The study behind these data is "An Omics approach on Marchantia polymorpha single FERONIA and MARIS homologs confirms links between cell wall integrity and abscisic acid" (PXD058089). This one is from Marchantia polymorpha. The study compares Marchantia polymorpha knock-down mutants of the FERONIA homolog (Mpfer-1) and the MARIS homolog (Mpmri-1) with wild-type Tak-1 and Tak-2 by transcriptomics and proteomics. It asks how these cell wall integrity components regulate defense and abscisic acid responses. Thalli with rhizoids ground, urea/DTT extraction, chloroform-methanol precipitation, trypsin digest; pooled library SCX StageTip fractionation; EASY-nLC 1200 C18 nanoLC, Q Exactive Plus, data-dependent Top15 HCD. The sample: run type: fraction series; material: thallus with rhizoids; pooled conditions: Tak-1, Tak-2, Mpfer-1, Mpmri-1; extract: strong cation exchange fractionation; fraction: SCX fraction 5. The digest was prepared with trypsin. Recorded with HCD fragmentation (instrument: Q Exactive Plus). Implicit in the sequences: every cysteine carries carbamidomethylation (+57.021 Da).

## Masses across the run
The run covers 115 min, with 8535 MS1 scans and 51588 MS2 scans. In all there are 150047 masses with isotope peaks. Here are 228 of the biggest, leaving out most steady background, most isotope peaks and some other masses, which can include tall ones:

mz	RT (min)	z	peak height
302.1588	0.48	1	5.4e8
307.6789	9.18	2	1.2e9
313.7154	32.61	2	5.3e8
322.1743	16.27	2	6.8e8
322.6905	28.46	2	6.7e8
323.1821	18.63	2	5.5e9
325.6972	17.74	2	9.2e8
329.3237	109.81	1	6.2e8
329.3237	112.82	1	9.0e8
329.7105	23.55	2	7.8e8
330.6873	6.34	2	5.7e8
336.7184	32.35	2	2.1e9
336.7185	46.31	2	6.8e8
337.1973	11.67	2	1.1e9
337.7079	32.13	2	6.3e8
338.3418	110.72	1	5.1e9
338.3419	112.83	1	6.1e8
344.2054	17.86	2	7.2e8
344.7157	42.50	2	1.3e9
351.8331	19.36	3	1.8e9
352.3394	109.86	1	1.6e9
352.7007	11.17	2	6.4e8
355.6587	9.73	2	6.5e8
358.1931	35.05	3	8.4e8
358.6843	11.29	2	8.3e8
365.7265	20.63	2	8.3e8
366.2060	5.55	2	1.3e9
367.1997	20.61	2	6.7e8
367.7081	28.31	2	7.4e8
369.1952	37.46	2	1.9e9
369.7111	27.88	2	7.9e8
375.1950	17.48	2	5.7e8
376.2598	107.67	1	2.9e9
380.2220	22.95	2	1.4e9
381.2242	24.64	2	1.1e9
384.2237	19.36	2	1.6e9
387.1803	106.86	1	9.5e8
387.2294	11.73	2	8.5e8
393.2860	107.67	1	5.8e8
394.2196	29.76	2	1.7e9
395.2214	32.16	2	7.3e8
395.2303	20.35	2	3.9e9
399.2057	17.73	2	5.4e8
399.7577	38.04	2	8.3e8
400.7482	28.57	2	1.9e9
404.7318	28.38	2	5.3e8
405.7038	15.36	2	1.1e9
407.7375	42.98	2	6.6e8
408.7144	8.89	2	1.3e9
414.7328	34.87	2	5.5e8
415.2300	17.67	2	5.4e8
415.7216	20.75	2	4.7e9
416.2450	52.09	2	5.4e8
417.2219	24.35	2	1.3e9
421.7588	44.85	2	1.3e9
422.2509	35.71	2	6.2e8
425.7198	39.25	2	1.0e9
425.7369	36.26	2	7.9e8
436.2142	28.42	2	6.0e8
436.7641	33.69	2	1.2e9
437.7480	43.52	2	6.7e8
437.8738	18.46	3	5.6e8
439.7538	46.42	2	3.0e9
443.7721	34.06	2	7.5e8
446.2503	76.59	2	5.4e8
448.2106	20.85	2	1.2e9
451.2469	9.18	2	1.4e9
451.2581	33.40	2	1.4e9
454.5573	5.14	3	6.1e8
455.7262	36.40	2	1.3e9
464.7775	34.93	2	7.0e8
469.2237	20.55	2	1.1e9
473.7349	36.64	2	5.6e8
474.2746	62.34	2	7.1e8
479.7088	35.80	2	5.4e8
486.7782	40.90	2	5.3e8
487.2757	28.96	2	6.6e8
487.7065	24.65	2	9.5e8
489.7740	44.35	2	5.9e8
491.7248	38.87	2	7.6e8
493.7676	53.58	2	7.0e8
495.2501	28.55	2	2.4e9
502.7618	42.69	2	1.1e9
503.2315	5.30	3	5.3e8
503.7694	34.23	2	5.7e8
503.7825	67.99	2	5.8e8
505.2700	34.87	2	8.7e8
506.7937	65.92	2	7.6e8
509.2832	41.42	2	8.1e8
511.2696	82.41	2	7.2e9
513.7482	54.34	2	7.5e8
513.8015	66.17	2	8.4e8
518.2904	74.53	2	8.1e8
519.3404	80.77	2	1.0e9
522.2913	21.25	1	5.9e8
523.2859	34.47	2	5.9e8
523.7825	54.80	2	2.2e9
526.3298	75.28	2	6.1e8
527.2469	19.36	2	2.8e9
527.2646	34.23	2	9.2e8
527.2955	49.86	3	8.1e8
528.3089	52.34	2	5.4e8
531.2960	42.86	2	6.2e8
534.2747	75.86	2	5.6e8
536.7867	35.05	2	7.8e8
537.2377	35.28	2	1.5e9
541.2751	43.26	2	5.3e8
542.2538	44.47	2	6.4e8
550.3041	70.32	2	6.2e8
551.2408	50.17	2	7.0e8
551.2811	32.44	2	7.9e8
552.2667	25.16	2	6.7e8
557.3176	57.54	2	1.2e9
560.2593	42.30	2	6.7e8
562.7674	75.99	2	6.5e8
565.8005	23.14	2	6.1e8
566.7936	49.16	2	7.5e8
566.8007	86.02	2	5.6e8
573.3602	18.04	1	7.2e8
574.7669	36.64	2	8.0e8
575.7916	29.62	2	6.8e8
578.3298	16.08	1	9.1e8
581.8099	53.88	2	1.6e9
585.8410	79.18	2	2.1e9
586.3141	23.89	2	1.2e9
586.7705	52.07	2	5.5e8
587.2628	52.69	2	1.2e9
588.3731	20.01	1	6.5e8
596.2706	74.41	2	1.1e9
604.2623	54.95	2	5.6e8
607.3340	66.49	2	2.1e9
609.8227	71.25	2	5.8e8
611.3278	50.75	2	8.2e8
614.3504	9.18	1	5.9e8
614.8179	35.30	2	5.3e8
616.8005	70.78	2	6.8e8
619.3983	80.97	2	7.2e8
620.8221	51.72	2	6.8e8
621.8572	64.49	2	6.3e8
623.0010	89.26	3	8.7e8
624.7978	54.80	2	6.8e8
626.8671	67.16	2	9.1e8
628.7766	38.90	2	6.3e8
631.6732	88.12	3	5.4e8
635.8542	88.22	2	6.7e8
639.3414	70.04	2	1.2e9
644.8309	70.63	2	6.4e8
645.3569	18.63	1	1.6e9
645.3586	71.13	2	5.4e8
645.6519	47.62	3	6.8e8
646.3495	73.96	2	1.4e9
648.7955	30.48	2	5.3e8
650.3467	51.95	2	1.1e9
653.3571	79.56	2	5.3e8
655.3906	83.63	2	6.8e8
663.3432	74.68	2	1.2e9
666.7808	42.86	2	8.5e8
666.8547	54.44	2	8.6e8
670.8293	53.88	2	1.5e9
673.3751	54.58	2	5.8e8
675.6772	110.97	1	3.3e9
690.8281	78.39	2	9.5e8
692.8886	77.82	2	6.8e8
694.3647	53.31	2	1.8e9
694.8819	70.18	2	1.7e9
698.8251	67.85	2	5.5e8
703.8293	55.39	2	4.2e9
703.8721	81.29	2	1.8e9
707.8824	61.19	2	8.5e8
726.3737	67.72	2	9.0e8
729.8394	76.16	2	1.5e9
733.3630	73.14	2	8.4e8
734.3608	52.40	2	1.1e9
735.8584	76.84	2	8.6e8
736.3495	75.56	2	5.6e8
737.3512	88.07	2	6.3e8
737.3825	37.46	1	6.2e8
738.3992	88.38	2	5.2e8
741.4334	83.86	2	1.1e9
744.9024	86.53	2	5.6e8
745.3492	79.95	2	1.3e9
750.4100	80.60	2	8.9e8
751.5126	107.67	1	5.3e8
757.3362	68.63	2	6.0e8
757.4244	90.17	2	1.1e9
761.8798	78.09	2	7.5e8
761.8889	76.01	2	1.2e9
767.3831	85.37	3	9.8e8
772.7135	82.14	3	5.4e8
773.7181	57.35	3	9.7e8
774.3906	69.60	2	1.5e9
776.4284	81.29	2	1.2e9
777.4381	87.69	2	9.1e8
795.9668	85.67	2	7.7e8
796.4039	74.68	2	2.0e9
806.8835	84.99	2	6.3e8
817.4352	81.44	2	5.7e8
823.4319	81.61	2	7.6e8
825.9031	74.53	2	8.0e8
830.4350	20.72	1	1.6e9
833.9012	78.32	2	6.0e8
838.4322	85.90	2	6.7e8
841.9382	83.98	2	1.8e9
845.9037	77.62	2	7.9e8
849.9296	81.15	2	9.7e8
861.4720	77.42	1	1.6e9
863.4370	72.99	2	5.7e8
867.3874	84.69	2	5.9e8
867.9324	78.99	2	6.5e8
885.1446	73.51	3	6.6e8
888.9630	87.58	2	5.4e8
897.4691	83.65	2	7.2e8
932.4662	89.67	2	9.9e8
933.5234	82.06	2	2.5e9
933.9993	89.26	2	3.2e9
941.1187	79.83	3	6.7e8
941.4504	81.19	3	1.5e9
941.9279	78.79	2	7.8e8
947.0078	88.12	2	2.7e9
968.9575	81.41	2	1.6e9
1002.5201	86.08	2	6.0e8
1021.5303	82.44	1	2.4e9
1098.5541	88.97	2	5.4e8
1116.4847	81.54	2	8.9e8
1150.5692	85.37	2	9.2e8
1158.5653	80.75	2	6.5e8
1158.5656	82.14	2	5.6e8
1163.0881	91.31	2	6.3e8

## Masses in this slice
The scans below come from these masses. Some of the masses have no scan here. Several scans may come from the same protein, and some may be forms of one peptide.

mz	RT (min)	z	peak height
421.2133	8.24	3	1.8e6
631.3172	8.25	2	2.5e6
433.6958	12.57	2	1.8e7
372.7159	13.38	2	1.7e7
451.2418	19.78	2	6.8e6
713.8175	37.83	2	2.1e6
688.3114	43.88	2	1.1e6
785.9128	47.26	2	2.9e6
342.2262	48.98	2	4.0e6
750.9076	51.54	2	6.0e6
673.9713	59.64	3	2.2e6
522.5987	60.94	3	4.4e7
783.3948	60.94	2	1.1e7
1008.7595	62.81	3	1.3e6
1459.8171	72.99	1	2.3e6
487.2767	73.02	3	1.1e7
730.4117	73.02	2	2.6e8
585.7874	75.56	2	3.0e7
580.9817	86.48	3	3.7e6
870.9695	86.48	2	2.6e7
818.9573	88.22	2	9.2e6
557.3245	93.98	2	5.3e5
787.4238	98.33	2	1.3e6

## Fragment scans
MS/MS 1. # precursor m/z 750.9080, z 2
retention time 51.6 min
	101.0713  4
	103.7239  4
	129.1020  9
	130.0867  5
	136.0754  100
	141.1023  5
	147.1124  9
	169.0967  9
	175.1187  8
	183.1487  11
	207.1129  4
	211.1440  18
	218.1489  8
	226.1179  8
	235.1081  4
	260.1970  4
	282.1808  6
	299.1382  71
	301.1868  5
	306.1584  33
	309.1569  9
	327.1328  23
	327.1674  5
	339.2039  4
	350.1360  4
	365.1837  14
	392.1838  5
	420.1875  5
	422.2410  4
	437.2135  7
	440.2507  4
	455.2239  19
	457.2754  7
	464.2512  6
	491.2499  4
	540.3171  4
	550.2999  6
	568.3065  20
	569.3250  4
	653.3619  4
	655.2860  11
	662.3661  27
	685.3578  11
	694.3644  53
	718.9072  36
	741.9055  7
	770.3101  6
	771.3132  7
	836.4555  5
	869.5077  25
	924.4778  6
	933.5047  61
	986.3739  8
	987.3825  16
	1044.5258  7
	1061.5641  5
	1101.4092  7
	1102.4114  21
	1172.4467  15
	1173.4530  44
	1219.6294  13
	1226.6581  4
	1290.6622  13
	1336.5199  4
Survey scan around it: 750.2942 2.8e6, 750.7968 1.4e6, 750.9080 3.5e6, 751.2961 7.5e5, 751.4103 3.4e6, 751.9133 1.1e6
Candidate sequences:
1. IPAGTQPGTTLVM(ox)AK	confident, 99%
Interpreted peaks: y1 147.1124, y2 218.1489, y3 365.1837, y4 464.2512, y8 836.4555, y9 933.5047, y10 1061.5641, y12 1219.6294, y13 1290.6622, y14²⁺ 694.3644, b2 211.1440, b3 282.1808, b4 339.2039, b5 440.2507, b6 568.3065, b10 924.4778, y1-H2O 129.1020, y1-NH3 130.0867, y3-CH4SO 301.1868, y9-CH4SO 869.5077, y10-NH3 1044.5258, y14-CH4SO²⁺ 662.3661, y14-H2O²⁺ 685.3578, b5-H2O 422.2410, b6-H2O 550.2999, a2 183.1487, precursor-CH4SO²⁺ 718.9072, precursor-H2O²⁺ 741.9055, internal-PAG 226.1179, internal-TQP-H2O 309.1569, internal-TQP 327.1674, internal-PAGTQ 455.2239, internal-PGTTLV 569.3250, imm(Q) 101.0713
Apparently also in the isolation window: YYADSEDAYDMR [z=2] - y1 175.1187, y2 306.1584, b2 327.1328, y5 655.2860, y6 770.3101, y9 1101.4092, y10 1172.4467

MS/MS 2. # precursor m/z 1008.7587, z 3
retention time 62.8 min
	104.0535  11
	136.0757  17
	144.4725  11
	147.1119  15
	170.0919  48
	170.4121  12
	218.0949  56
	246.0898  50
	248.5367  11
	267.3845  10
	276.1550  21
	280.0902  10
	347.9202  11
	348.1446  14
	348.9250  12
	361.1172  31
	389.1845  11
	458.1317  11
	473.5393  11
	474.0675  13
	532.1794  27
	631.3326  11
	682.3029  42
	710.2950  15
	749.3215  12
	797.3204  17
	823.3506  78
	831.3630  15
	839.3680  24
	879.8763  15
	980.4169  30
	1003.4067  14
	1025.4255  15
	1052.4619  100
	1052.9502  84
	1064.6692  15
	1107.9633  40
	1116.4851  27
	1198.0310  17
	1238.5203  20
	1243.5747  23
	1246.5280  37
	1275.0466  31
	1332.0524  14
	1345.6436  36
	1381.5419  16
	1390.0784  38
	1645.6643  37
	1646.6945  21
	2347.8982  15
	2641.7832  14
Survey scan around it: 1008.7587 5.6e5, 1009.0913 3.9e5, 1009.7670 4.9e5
Candidate sequences:
1. NMDNGPYQSGGGSLPEHEQDLDGGYEEK isolated at M+1	confident, 98%
Interpreted peaks: y1 147.1119, y2 276.1550, y6 682.3029, y7 797.3204, y9 1025.4255, y12²⁺ 710.2950, y14²⁺ 823.3506, y18²⁺ 980.4169, y20²⁺ 1052.4619, y21²⁺ 1116.4851, y22²⁺ 1198.0310, y23²⁺ 1246.5280, y24²⁺ 1275.0466, y25²⁺ 1332.0524, b2 246.0898, b3 361.1172, b5 532.1794, y21-NH3²⁺ 1107.9633, b4-NH3 458.1317, a2 218.0949, imm(M) 104.0535, imm(Y) 136.0757

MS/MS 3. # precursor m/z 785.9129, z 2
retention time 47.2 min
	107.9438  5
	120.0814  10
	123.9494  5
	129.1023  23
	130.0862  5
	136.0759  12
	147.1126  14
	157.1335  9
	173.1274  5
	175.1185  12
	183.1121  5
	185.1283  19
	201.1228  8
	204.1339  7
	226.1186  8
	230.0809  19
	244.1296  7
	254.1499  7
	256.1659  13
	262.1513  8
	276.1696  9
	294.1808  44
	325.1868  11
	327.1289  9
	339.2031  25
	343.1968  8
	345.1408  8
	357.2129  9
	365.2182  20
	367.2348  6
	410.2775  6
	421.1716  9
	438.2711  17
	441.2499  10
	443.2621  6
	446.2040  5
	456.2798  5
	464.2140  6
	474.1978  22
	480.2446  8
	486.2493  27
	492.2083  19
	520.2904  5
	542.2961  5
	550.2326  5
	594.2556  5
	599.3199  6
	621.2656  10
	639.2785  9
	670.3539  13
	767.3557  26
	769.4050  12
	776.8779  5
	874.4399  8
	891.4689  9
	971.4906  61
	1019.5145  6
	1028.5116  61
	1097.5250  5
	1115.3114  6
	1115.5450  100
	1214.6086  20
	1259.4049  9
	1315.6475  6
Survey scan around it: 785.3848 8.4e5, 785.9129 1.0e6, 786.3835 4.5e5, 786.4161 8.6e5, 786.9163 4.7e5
Candidate sequences:
1. LAATVSGPPNSSNISR	confident, 99%
Interpreted peaks: y1 175.1185, y2 262.1513, y8 874.4399, y9 971.4906, y9²⁺ 486.2493, y10 1028.5116, y11 1115.5450, y12 1214.6086, y13 1315.6475, b2 185.1283, b3 256.1659, b4 357.2129, b5 456.2798, y11-H2O 1097.5250, b4-H2O 339.2031, b5-H2O 438.2711, a2 157.1335, internal-TV-CO 173.1274, internal-TV-H2O 183.1121, internal-TV 201.1228, internal-AAT-H2O 226.1186, internal-AAT 244.1296, internal-AATV 343.1968

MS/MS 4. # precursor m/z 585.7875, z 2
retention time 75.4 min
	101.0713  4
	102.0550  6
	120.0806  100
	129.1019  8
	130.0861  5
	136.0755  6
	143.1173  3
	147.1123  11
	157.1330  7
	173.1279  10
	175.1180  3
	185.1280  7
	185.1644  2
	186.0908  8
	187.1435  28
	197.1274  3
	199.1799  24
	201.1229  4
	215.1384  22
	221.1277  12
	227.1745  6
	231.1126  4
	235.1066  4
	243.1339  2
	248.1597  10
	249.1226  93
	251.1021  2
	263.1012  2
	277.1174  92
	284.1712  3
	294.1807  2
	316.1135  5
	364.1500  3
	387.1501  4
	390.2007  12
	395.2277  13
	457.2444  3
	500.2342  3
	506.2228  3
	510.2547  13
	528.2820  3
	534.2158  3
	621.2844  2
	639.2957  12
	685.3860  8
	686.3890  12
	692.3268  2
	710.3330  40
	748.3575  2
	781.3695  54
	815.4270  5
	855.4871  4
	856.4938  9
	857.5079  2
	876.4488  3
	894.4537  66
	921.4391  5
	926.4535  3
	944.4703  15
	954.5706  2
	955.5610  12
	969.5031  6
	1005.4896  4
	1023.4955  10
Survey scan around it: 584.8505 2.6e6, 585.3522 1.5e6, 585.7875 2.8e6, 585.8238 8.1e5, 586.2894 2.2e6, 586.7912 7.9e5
Candidate sequences:
1. FELAAEDFTK	confident, 99%
Interpreted peaks: y1 147.1123, y2 248.1597, y3 395.2277, y4 510.2547, y5 639.2957, y6 710.3330, y7 781.3695, y8 894.4537, y9 1023.4955, b2 277.1174, b3 390.2007, y1-H2O 129.1019, y1-NH3 130.0861, y5-H2O 621.2844, y6-H2O 692.3268, y8-H2O 876.4488, y9-H2O 1005.4896, a2 249.1226, internal-LA-CO 157.1330, internal-LA 185.1280, internal-EL-CO 215.1384, internal-DF-CO 235.1066, internal-EL 243.1339, internal-DF 263.1012, internal-AED 316.1135, internal-DFT 364.1500, internal-AAED 387.1501, imm(E) 102.0550, imm(F) 120.0806

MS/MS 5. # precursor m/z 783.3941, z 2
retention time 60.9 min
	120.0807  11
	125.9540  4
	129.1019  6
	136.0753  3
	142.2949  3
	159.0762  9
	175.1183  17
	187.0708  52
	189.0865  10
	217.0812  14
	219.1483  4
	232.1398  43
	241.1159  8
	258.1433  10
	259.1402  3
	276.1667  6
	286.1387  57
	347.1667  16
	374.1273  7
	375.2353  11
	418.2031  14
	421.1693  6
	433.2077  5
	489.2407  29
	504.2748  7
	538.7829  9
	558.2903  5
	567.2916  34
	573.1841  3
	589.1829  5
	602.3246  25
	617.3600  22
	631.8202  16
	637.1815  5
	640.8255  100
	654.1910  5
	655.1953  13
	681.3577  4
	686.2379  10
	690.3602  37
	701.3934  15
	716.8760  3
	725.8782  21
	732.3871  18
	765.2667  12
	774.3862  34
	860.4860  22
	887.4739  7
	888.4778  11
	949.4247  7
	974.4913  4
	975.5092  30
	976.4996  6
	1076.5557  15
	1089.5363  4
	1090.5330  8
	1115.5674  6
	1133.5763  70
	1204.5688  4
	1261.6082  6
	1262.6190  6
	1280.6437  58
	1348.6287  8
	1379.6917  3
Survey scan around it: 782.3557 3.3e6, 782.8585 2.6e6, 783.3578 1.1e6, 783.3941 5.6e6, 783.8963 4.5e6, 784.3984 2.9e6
Candidate sequences:
1. DAVFGTDKDIEVTR	confident, 99%
Interpreted peaks: y1 175.1183, y2 276.1667, y3 375.2353, y4 504.2748, y5 617.3600, y6 732.3871, y7 860.4860, y8 975.5092, y9 1076.5557, y9²⁺ 538.7829, y10 1133.5763, y10²⁺ 567.2916, y11 1280.6437, y11²⁺ 640.8255, y12²⁺ 690.3602, y13²⁺ 725.8782, b2 187.0708, b3 286.1387, b4 433.2077, b9 949.4247, y2-NH3 259.1402, y10-H2O 1115.5674, y10-H2O²⁺ 558.2903, y11-H2O²⁺ 631.8202, y12-H2O²⁺ 681.3577, y13-H2O²⁺ 716.8760, a2 159.0762, a3 258.1433, precursor-H2O²⁺ 774.3862, internal-TD-CO 189.0865, internal-TD 217.0812, internal-FGTD 421.1693, imm(F) 120.0807

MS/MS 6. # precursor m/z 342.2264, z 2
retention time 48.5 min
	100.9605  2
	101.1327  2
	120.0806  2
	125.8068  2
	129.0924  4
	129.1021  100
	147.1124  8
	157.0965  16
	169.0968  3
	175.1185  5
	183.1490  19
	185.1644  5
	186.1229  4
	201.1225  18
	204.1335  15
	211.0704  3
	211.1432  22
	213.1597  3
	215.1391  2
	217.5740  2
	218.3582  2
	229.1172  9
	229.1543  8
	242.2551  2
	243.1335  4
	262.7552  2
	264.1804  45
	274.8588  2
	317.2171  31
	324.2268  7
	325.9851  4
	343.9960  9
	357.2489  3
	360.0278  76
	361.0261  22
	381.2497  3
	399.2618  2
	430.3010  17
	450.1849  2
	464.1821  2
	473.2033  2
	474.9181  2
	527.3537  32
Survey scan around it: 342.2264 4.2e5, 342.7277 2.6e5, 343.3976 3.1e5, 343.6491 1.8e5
Candidate sequences:
1. GVPLLGK	probable, 85%
Interpreted peaks: y1 147.1124, y2 204.1335, y3 317.2171, y4 430.3010, y5 527.3537, y5²⁺ 264.1804, b2 157.0965, y2-H2O 186.1229, a2 129.1021, internal-PL-CO 183.1490, internal-PL 211.1432, internal-PLL 324.2268, internal-PLLG 381.2497

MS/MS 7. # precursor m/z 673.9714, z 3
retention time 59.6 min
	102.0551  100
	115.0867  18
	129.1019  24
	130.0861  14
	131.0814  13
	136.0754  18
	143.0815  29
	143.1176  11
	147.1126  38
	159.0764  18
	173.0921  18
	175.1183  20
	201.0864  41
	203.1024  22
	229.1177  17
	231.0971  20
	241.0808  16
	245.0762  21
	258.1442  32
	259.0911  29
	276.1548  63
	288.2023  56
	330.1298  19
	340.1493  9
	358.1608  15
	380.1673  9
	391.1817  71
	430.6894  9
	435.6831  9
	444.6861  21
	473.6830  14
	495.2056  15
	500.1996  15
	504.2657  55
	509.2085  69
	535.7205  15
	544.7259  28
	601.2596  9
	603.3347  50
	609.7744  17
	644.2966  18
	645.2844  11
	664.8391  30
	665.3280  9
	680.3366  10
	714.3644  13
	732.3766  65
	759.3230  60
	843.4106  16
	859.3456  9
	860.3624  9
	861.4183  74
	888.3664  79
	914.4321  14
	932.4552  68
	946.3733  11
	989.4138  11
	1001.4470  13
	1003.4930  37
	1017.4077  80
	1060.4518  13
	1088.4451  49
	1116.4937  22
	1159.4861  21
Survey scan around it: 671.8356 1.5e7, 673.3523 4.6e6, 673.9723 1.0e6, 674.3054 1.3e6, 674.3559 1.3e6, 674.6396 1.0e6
Candidate sequences:
1. ASAREEDEEAAEEVIDEK	confident, 99%
Interpreted peaks: y1 147.1126, y2 276.1548, y3 391.1817, y4 504.2657, y5 603.3347, y6 732.3766, y7 861.4183, y8 932.4552, y9 1003.4930, b2 159.0764, b6 644.2966, b7 759.3230, b7²⁺ 380.1673, b8 888.3664, b8²⁺ 444.6861, b9 1017.4077, b9²⁺ 509.2085, b10 1088.4451, b10²⁺ 544.7259, b11 1159.4861, y1-H2O 129.1019, y1-NH3 130.0861, y2-H2O 258.1442, y6-H2O 714.3644, y7-H2O 843.4106, b8-H2O²⁺ 435.6831, b9-H2O²⁺ 500.1996, b10-H2O²⁺ 535.7205, a2 131.0814, a9 989.4138, a10 1060.4518, internal-AA-CO 115.0867, internal-AA 143.0815, internal-EA-CO 173.0921, internal-EA 201.0864, internal-EV 229.1177, internal-EE-CO 231.0971, internal-EE-H2O 241.0808, internal-ED 245.0762, internal-EE 259.0911, internal-EEA 330.1298, internal-EEV-H2O 340.1493, internal-EEV 358.1608, imm(E) 102.0551

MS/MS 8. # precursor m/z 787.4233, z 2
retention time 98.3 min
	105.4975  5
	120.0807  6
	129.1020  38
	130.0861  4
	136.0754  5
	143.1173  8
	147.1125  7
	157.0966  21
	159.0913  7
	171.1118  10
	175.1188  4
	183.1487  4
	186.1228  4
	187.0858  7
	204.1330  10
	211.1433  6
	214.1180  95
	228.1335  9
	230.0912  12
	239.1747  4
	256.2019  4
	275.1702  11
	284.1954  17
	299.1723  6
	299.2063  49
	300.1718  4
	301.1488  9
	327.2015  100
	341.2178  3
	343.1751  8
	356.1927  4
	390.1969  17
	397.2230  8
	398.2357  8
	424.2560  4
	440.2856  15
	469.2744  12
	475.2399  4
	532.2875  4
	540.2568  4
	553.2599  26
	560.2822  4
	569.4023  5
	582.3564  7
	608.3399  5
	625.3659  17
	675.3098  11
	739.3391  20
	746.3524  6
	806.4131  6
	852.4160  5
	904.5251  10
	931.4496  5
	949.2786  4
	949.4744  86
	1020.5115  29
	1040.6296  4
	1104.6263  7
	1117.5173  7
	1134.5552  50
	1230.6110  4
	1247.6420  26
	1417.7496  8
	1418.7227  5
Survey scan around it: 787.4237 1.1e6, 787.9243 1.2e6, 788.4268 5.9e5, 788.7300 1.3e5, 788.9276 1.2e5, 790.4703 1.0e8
Candidate sequences:
1. (carb)-IGLINAPLWYDAGK	probable, 90%
Interpreted peaks: y1 147.1125, y2 204.1330, y3 275.1702, y4 390.1969, y5 553.2599, y6 739.3391, y7 852.4160, y8 949.4744, y8²⁺ 475.2399, y9 1020.5115, y10 1134.5552, y11 1247.6420, y13 1417.7496, b1 157.0966, b2 214.1180, b3 327.2015, b4 440.2856, b6 625.3659, y1-NH3 130.0861, y10-NH3 1117.5173, y11-NH3 1230.6110, b6-NH3 608.3399, a1 129.1020, a2 186.1228, a3 299.2063, internal-GL-CO 143.1173, internal-GL 171.1118, internal-PL-CO 183.1487, internal-PL 211.1433, internal-IN 228.1335, internal-GLI 284.1954, internal-INA 299.1723, internal-LW 300.1718, internal-LIN 341.2178, internal-PLW 397.2230, internal-GLIN 398.2357, internal-PLWY 560.2822, internal-PLWYD 675.3098, internal-PLWYDA 746.3524, imm(Y) 136.0754, imm(W) 159.0913

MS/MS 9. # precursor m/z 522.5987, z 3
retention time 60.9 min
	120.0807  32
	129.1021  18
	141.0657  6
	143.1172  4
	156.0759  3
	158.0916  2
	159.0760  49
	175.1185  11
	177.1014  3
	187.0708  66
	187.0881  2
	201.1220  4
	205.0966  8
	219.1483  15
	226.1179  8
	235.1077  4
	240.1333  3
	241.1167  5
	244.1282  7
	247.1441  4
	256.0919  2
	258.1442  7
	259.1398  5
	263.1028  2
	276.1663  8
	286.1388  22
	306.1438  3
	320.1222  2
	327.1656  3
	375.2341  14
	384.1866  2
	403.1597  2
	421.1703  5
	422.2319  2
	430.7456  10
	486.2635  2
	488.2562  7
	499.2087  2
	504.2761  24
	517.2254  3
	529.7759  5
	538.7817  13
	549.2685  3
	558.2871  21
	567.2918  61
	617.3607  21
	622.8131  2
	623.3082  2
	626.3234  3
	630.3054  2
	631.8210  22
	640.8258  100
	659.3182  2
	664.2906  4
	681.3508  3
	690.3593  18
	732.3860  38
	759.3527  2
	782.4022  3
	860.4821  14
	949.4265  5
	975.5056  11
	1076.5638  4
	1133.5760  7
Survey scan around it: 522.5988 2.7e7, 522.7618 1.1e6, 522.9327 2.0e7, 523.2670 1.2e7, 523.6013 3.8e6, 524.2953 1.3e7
Same neutral mass as scan 5, in a different charge state and at about the same time. Shared peaks include scan 5's y7, y8, y9, y9²⁺, y10, y10²⁺, y11²⁺ and y12²⁺.
Candidate sequences:
1. DAVFGTDKDIEVTR	confident, 99%
Interpreted peaks: y1 175.1185, y2 276.1663, y3 375.2341, y4 504.2761, y5 617.3607, y6 732.3860, y7 860.4821, y7²⁺ 430.7456, y8 975.5056, y8²⁺ 488.2562, y9 1076.5638, y9²⁺ 538.7817, y10 1133.5760, y10²⁺ 567.2918, y11²⁺ 640.8258, y12²⁺ 690.3593, b2 187.0708, b3 286.1388, b9 949.4265, y1-NH3 158.0916, y2-NH3 259.1398, y4-H2O 486.2635, y4-NH3²⁺ 244.1282, y7-NH3²⁺ 422.2319, y9-H2O²⁺ 529.7759, y10-H2O²⁺ 558.2871, y11-H2O²⁺ 631.8210, y12-H2O²⁺ 681.3508, a2 159.0760, a3 258.1442, internal-FG-CO 177.1014, internal-VT 201.1220, internal-FG 205.0966, internal-VF-CO 219.1483, internal-VF 247.1441, internal-FGT 306.1438, internal-FGTD 421.1703, imm(F) 120.0807

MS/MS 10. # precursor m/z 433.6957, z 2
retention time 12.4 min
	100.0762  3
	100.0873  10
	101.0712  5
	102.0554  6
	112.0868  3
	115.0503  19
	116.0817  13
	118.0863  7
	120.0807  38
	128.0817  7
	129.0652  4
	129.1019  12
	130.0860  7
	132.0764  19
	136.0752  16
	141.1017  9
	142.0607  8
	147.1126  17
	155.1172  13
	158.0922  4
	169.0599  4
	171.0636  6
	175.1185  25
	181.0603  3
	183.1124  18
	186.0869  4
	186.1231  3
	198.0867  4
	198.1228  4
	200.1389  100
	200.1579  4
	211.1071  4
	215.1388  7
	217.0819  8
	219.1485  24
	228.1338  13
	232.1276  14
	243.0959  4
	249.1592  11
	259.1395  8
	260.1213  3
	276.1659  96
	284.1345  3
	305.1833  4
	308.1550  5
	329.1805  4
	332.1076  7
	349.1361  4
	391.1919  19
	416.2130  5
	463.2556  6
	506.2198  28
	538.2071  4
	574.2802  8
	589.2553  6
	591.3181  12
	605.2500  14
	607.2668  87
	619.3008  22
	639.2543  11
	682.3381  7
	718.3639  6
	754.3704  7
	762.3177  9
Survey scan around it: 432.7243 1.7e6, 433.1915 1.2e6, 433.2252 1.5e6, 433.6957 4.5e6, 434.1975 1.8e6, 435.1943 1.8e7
Candidate sequences: no confident match

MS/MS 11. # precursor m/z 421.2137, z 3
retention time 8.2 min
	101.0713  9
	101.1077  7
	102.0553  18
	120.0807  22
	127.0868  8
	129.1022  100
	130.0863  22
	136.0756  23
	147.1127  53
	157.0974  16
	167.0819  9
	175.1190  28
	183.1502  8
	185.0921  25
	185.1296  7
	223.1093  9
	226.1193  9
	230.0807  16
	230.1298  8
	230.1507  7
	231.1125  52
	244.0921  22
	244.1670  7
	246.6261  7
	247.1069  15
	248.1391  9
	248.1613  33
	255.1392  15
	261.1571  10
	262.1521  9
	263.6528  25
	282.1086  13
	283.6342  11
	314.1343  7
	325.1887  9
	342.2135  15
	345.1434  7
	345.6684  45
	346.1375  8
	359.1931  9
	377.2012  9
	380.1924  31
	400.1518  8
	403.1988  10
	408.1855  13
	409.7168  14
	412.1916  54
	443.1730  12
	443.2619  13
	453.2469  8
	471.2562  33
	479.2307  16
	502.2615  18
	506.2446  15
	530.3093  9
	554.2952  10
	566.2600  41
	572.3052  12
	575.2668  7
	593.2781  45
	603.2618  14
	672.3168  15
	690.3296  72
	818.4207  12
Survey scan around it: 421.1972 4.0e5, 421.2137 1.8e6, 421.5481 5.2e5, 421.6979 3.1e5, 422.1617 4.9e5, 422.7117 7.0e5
Candidate sequences:
1. KVNETPSEETK	confident, 99%
Interpreted peaks: y1 147.1127, y2 248.1613, y3 377.2012, y4 506.2446, y5 593.2781, y6 690.3296, y6²⁺ 345.6684, b3 342.2135, b4 471.2562, b5 572.3052, y1-H2O 129.1022, y1-NH3 130.0863, y2-H2O 230.1507, y3-H2O 359.1931, y5-H2O 575.2668, y6-H2O 672.3168, b3-NH3 325.1887, b4-H2O 453.2469, b5-H2O 554.2952, a1 101.1077, a4 443.2619, internal-PSE 314.1343, imm(E) 102.0553

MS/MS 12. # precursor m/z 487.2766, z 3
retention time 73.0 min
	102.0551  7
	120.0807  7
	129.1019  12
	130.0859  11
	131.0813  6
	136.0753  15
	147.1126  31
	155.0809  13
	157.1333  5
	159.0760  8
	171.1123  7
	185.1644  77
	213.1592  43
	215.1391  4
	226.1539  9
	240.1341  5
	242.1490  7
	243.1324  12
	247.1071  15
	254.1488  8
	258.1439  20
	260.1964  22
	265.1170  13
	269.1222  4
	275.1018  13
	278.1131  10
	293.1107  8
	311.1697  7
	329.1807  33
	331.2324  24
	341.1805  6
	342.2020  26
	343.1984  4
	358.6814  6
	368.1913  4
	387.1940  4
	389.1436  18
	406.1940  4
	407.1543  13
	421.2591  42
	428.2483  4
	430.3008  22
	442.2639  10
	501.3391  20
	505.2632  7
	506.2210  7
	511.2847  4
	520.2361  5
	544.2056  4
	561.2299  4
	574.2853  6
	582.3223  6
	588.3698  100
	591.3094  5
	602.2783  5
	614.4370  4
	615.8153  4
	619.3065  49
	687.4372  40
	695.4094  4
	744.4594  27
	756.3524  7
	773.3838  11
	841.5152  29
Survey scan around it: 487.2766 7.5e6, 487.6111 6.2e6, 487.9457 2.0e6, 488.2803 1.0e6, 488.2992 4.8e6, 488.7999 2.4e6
Candidate sequences:
1. VIEYNPGVSAVAIK	confident, 99%
Interpreted peaks: y1 147.1126, y2 260.1964, y3 331.2324, y4 430.3008, y5 501.3391, y6 588.3698, y7 687.4372, y8 744.4594, y9 841.5152, y9²⁺ 421.2591, b2 213.1592, b3 342.2020, b4 505.2632, b5 619.3065, b7 773.3838, y1-H2O 129.1019, y1-NH3 130.0859, y12-NH3²⁺ 615.8153, b5-NH3 602.2783, b7-NH3 756.3524, a2 185.1644, a5 591.3094, internal-SA-CO 131.0813, internal-PG 155.0809, internal-SA 159.0760, internal-AV 171.1123, internal-IE-CO 215.1391, internal-VSA-H2O 240.1341, internal-AVA 242.1490, internal-IE 243.1324, internal-PGV 254.1488, internal-VSA 258.1439, internal-EY-CO 265.1170, internal-NPG 269.1222, internal-EY-H2O 275.1018, internal-YN 278.1131, internal-EY 293.1107, internal-SAVA 329.1807, internal-PGVS 341.1805, internal-NPGV 368.1913, internal-EYN-H2O 389.1436, internal-IEY 406.1940, internal-EYN 407.1543, internal-PGVSAV 511.2847, internal-IEYN 520.2361, imm(E) 102.0551, imm(Y) 136.0753

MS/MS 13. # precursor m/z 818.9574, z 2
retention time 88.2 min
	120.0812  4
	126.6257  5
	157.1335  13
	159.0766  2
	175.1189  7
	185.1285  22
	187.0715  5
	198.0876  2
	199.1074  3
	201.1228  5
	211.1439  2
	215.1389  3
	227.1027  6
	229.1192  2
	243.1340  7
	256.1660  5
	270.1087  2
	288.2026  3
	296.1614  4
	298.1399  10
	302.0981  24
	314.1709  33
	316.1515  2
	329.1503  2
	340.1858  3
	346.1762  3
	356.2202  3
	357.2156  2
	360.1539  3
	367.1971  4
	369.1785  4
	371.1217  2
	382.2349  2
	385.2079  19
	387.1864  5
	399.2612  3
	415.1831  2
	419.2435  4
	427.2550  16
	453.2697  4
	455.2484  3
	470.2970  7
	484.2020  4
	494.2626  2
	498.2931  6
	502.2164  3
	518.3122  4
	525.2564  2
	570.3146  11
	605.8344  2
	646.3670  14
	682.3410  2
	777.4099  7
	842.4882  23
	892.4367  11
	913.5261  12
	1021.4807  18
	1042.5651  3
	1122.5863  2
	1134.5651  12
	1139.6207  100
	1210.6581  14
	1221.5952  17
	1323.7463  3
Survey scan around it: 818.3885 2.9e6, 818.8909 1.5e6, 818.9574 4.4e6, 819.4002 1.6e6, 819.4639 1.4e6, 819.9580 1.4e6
Candidate sequences:
1. AIELAPEAPVPFLNR	confident, 99%
Interpreted peaks: y1 175.1189, y5 646.3670, y7 842.4882, y8 913.5261, y9 1042.5651, y10 1139.6207, y10²⁺ 570.3146, y11 1210.6581, y11²⁺ 605.8344, y12 1323.7463, b2 185.1285, b3 314.1709, b4 427.2550, b5 498.2931, y10-NH3 1122.5863, b3-H2O 296.1614, b8-H2O 777.4099, a2 157.1335, a4 399.2612, a5 470.2970, internal-PE-CO 199.1074, internal-IE-CO 215.1389, internal-PE 227.1027, internal-IE 243.1340, internal-APE 298.1399, internal-IEL 356.2202, internal-APEA 369.1785, internal-PEAPV 494.2626, imm(F) 120.0812

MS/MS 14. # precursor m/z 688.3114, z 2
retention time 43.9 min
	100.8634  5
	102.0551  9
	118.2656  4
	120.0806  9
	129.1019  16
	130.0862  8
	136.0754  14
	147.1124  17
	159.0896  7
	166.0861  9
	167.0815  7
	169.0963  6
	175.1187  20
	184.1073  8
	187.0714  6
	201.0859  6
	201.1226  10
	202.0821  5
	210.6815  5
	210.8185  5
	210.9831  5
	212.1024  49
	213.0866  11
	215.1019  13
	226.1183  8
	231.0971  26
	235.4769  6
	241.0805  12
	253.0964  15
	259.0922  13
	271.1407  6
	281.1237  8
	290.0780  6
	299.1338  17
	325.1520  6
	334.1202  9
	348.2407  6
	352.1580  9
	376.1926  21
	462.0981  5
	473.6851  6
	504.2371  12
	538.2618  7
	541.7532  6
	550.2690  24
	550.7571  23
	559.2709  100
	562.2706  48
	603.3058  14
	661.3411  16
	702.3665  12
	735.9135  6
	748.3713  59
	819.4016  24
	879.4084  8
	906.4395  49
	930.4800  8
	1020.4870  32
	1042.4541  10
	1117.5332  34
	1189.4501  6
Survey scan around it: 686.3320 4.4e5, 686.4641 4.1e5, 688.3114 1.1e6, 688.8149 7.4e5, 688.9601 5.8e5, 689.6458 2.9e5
Candidate sequences:
1. EEPNSASVWSNR	probable, 90%
Interpreted peaks: y1 175.1187, y3 376.1926, y4 562.2706, y5 661.3411, y6 748.3713, y7 819.4016, y8 906.4395, y9 1020.4870, y10 1117.5332, y10²⁺ 559.2709, b2 259.0922, y10-H2O²⁺ 550.2690, y10-NH3²⁺ 550.7571, b2-H2O 241.0805, a1 102.0551, a2 231.0971, internal-PN-CO 184.1073, internal-NS 202.0821, internal-PN 212.1024, internal-PNS-H2O 281.1237, internal-PNS 299.1338, imm(W) 159.0896

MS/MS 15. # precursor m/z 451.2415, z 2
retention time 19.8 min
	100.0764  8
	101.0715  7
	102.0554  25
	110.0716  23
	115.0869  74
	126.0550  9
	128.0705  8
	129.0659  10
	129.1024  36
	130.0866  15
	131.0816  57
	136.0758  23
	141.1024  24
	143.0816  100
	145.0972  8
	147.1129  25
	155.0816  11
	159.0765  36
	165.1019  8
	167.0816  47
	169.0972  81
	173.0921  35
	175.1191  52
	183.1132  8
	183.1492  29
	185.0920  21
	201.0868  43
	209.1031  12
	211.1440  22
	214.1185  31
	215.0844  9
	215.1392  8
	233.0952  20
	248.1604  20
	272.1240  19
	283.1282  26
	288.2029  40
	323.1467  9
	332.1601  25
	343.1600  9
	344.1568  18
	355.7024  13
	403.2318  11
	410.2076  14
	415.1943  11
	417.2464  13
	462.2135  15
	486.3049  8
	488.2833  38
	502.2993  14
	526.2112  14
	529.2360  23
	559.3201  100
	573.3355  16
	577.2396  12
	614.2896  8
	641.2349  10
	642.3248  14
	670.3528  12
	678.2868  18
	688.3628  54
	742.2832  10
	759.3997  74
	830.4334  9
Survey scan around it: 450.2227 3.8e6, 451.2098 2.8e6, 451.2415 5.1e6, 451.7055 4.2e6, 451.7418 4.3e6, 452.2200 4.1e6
Candidate sequences:
1. AAAEAAEIR	confident, 99%
Interpreted peaks: y1 175.1191, y2 288.2029, y3 417.2464, y4 488.2833, y5 559.3201, y6 688.3628, y7 759.3997, y8 830.4334, b2 143.0816, b3 214.1185, b4 343.1600, y6-H2O 670.3528, a2 115.0869, internal-AAE 272.1240, imm(E) 102.0554

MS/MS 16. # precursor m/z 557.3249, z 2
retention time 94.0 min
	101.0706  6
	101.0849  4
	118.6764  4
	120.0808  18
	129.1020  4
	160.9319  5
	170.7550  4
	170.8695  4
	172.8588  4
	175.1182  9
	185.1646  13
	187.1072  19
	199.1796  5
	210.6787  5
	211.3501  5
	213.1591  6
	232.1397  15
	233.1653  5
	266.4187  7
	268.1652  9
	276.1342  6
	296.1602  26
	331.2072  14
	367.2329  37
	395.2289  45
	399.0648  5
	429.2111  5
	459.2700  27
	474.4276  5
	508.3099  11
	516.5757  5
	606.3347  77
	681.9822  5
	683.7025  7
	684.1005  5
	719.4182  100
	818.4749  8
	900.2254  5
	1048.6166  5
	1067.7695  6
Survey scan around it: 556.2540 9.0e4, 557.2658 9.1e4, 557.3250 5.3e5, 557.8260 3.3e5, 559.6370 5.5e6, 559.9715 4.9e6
Candidate sequences:
1. (pyro)-QALVLFQVGR	confident, 99%
Interpreted peaks: y1 175.1182, y2 232.1397, y3 331.2072, y4 459.2700, y5 606.3347, y6 719.4182, b3 296.1602, b4 395.2289, b5 508.3099, a3 268.1652, a4 367.2329, internal-LV-CO 185.1646, internal-LV 213.1591, internal-FQ 276.1342, imm(Q) 101.0706, imm(F) 120.0808

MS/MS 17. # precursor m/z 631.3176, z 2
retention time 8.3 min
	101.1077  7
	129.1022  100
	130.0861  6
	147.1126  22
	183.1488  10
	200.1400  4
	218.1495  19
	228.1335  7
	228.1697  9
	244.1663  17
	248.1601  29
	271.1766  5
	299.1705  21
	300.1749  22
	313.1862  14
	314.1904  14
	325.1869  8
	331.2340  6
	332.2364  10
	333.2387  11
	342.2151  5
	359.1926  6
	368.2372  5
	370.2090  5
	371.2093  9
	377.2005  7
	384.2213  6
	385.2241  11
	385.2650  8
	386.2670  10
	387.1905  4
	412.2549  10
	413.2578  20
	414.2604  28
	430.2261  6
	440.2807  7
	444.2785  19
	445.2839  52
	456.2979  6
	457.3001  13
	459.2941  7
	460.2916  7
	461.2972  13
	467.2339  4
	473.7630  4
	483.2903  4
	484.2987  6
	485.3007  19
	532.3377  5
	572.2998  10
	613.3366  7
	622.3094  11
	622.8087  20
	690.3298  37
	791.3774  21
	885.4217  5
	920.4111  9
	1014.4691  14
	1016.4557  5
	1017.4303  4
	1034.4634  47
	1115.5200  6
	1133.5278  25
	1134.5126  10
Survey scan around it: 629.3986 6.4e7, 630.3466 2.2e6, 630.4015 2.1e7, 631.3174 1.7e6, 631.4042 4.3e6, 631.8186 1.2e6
The same neutral mass as scan 11, at another charge and at about the same time. The peaks in common include that scan's b3, b5, y1, y2, y3 and y6.
Candidate sequences:
1. KVNETPSEETK	confident, 99%
Interpreted peaks: y1 147.1126, y2 248.1601, y3 377.2005, y6 690.3298, y7 791.3774, y8 920.4111, y9 1034.4634, y10 1133.5278, b2 228.1697, b3 342.2151, b5 572.2998, b8 885.4217, b9 1014.4691, b10 1115.5200, y1-H2O 129.1022, y1-NH3 130.0861, y3-H2O 359.1926, y7-H2O²⁺ 387.1905, y9-H2O 1016.4557, y9-NH3 1017.4303, b3-NH3 325.1869, a1 101.1077, precursor-H2O²⁺ 622.3094, precursor-NH3²⁺ 622.8087

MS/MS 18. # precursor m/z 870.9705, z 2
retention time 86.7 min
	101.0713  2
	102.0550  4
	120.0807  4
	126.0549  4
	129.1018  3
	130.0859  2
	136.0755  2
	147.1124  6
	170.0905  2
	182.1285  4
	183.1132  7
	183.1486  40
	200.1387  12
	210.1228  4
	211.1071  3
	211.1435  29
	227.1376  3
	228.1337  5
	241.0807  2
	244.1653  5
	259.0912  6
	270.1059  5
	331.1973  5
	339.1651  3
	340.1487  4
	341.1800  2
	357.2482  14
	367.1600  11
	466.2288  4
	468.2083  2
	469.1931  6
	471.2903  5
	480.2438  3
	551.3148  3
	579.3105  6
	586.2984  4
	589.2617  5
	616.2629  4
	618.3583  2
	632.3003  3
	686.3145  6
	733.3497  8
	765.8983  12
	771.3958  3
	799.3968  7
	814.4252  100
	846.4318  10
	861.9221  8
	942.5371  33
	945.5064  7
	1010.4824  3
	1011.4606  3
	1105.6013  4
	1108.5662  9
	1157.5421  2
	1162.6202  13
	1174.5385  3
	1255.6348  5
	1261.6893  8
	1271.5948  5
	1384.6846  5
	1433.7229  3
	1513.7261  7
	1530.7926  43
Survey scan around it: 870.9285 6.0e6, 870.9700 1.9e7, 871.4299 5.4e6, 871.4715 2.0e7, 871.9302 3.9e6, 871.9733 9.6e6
Candidate sequences:
1. LPPGDVGYPGGIFNPLK	confident, 99%
Interpreted peaks: y1 147.1124, y3 357.2482, y4 471.2903, y5 618.3583, y9 942.5371, y10 1105.6013, y11 1162.6202, y12 1261.6893, y15 1530.7926, y15²⁺ 765.8983, y16²⁺ 814.4252, b2 211.1435, b5 480.2438, b6 579.3105, b8 799.3968, b11 1010.4824, b14 1384.6846, y1-H2O 129.1018, y1-NH3 130.0859, a2 183.1486, a6 551.3148, a8 771.3958, internal-GGI 228.1337, internal-PGD 270.1059, internal-PPGD 367.1600, internal-PPGDV 466.2288, internal-PGGIFN 586.2984, internal-PGDVGY 589.2617, imm(F) 120.0807, imm(Y) 136.0755

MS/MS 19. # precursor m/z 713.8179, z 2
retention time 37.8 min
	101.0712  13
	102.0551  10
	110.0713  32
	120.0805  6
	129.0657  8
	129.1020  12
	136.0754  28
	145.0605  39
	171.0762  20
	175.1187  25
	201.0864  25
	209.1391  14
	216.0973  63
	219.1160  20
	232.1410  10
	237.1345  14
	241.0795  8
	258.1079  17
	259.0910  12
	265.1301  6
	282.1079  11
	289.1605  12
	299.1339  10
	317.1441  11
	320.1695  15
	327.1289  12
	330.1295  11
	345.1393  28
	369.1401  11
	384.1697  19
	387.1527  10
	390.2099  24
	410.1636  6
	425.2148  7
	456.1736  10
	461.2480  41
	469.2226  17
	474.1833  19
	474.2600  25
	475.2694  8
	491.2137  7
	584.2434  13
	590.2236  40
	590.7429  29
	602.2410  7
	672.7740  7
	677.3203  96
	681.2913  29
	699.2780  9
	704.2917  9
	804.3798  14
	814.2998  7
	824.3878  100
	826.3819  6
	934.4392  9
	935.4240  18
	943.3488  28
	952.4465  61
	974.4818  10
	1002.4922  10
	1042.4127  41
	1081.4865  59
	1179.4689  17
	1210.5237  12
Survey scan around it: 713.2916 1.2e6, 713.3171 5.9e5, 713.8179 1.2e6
Candidate sequences:
1. SGAEEQFSEATNR isolated at M+1	confident, 99%
Interpreted peaks: y1 175.1187, y2 289.1605, y3 390.2099, y4 461.2480, y6 677.3203, y7 824.3878, y8 952.4465, y9 1081.4865, y10 1210.5237, b2 145.0605, b3 216.0973, b4 345.1393, b5 474.1833, b6 602.2410, y8-H2O 934.4392, y8-NH3 935.4240, b4-H2O 327.1289, b5-H2O 456.1736, a4 317.1441, internal-GA 129.0657, internal-AE 201.0864, internal-EE-H2O 241.0795, internal-EQ 258.1079, internal-EE 259.0910, internal-AEE 330.1295, internal-EEQ-H2O 369.1401, internal-EEQ 387.1527, imm(Q) 101.0712, imm(E) 102.0551, imm(F) 120.0805

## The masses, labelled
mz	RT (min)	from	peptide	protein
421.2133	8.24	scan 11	KVNETPSEETK	Ubiquinone biosynthesis protein (A0A176WBJ1)
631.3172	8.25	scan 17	KVNETPSEETK	Ubiquinone biosynthesis protein (A0A176WBJ1)
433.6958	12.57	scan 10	unknown	-
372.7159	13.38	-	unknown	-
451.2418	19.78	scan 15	AAAEAAEIR	Ubiquinone biosynthesis protein (A0A176WBJ1)
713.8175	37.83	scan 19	SGAEEQFSEATNR isolated at M+1	Uncharacterized protein (A0A176VTV2)
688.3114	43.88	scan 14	EEPNSASVWSNR	Uncharacterized protein (A0A176VTV2)
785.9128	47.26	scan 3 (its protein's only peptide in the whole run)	LAATVSGPPNSSNISR	Programmed cell death protein 2 C-terminal domain-containing protein (A0A176VER4) (rests on one peptide)
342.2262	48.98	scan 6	GVPLLGK	Uncharacterized protein (A0AAF6BD09)
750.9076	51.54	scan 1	IPAGTQPGTTLVM(ox)AK	Uncharacterized protein (A0AAF6BD09)
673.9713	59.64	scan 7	ASAREEDEEAAEEVIDEK	Ubiquinone biosynthesis protein (A0A176WBJ1)
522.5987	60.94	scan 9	DAVFGTDKDIEVTR	Uncharacterized protein (A0AAF6BD09)
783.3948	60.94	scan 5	DAVFGTDKDIEVTR	Uncharacterized protein (A0AAF6BD09)
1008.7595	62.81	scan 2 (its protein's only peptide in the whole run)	NMDNGPYQSGGGSLPEHEQDLDGGYEEK isolated at M+1	CCHC-type domain-containing protein (A0AAF6BXR7) (rests on one peptide)
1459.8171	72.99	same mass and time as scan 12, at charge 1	VIEYNPGVSAVAIK	3-hydroxyacyl-[acyl-carrier-protein] dehydratase (A0A176VCL8)
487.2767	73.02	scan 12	VIEYNPGVSAVAIK	3-hydroxyacyl-[acyl-carrier-protein] dehydratase (A0A176VCL8)
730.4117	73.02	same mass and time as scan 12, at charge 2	VIEYNPGVSAVAIK	3-hydroxyacyl-[acyl-carrier-protein] dehydratase (A0A176VCL8)
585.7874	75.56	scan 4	FELAAEDFTK	Uncharacterized protein (A0A176VTV2)
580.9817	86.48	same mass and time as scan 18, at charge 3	LPPGDVGYPGGIFNPLK	Chlorophyll a-b binding protein, chloroplastic (A0A176W1W6)
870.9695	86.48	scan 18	LPPGDVGYPGGIFNPLK	Chlorophyll a-b binding protein, chloroplastic (A0A176W1W6)
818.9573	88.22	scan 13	AIELAPEAPVPFLNR	Uncharacterized protein (A0A176VTV2)
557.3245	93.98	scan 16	(pyro)-QALVLFQVGR	Uncharacterized protein (A0A176VTV2)
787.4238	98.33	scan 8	(carb)-IGLINAPLWYDAGK	Chlorophyll a-b binding protein, chloroplastic (A0A176W1W6)

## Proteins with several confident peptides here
- Scans 1, 5, 6 and 9: 3 peptides of Uncharacterized protein (Mp_4g23570, A0AAF6BD09). These scans cover residues 210-223, 379-393 and 395-401 of its 444 residues.
- Scans 4, 13, 14, 16 and 19: 5 peptides of Uncharacterized protein (AXG93_3083s1080, A0A176VTV2). These scans cover residues 202-213, 223-247, 315-324 and 360-372 of its 405 residues.
- Scans 7, 11, 15 and 17: 3 peptides of Ubiquinone biosynthesis protein (AXG93_4003s1160, A0A176WBJ1). These scans cover residues 94-102, 120-130 and 154-171 of its 386 residues.
- Scans 8 and 18: 2 peptides of Chlorophyll a-b binding protein, chloroplastic (AXG93_1440s1100, A0A176W1W6). These scans cover residues 116-129 and 175-191 of its 249 residues.